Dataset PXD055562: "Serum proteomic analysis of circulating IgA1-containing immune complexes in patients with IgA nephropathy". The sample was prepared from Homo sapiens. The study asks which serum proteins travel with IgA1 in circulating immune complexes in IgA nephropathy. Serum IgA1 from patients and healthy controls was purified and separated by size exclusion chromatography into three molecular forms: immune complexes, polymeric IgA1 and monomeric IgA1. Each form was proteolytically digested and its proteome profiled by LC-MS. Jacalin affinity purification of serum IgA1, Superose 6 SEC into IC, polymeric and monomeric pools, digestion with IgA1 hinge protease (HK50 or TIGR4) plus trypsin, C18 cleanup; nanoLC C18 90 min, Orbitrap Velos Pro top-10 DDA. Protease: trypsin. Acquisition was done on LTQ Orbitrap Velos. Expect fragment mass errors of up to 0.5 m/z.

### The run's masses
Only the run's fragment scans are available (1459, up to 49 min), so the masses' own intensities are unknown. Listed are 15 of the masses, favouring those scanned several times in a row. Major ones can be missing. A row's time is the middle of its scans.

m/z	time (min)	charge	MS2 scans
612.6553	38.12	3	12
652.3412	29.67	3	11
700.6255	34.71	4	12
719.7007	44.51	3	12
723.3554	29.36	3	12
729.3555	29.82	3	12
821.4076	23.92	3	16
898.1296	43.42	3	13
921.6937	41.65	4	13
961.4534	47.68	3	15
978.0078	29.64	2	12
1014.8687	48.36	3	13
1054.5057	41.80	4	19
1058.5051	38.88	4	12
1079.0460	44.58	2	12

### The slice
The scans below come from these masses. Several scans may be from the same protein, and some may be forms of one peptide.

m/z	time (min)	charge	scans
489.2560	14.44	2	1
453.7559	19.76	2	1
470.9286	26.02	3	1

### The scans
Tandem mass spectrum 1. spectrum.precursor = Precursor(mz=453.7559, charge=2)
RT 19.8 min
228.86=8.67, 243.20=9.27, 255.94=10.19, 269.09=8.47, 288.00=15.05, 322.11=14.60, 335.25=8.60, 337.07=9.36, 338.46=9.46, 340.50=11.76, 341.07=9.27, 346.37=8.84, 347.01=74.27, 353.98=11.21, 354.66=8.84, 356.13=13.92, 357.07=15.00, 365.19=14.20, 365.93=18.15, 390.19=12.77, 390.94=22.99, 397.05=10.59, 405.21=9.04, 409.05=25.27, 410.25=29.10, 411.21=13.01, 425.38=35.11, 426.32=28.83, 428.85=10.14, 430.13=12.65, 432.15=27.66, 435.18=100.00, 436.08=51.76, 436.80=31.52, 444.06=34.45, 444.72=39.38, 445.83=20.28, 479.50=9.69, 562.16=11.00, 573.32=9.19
Likeliest peptide: DLKDFIR, probability 40% or NKPGVYTK, probability 5%
More than one peptide fits the precursor and some of the fragments.
Peak assignments for the first candidate: 288.00 y2, 435.18 y3, 228.86 b2, 357.07 b3, 444.72 parent-H2O 2+

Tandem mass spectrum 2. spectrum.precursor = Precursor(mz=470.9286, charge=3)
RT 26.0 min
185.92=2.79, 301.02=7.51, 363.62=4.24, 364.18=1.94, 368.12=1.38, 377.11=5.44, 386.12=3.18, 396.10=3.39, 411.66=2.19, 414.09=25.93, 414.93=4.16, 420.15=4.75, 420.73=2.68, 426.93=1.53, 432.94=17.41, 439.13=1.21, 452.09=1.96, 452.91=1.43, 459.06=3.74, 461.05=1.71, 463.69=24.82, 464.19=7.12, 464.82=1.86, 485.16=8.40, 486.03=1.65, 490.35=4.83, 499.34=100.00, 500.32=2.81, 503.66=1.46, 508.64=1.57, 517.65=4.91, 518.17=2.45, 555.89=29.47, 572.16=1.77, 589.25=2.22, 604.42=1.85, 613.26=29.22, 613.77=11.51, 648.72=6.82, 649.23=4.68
Likeliest peptide: GGSVIKYSKNTTR, probability 90%
Peak assignments: 377.11 y3, 499.34 y8 2+, 555.89 y9 2+, 648.72 y11 2+, 432.94 y11 3+, 301.02 b4, 414.09 b5, 517.65 b10 2+, 396.10 b5-H2O, 414.93 b5 iso1

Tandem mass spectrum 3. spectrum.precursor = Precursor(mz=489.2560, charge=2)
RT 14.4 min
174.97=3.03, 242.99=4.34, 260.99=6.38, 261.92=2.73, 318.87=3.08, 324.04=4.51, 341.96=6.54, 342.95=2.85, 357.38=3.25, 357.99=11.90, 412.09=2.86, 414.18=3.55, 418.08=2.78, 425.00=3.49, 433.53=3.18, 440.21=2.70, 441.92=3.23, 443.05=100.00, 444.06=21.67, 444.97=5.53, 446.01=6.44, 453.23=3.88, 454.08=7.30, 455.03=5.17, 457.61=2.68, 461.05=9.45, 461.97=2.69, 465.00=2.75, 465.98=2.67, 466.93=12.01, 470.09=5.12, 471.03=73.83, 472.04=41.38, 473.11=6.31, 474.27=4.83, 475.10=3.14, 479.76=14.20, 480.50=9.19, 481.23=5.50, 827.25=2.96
Likeliest peptide: YPPGTSLSR, probability 90%
Peak assignments: 174.97 y1, 260.99 b2, 357.99 b3, 242.99 b2-H2O, 480.50 parent-H2O 2+

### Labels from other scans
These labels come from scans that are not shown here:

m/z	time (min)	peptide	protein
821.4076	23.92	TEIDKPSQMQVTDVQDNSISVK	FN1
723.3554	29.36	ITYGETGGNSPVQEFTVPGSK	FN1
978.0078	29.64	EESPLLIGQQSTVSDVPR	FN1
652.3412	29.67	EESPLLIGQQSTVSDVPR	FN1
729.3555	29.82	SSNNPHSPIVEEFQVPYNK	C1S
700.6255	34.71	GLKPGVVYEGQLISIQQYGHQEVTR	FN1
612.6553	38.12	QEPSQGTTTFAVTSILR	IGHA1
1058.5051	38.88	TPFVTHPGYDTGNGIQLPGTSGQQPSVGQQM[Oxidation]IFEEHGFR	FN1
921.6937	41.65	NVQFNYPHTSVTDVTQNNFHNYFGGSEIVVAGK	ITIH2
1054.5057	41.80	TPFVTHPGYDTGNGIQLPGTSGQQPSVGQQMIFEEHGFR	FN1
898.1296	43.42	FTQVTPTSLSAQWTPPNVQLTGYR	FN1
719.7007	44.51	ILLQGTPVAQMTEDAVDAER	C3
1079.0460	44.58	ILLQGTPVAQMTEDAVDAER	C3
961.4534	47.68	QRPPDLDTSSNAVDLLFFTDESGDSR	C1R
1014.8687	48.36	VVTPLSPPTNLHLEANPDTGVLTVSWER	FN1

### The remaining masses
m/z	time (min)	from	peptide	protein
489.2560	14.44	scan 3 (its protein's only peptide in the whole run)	YPPGTSLSR	VWF (rests on one peptide)
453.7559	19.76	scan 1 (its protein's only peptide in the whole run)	DLKDFIR (only a guess)	KCNH4 (or a close relative), if the peptide is right (rests on one peptide)
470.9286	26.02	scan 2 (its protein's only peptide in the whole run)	GGSVIKYSKNTTR	NEK3 (rests on one peptide)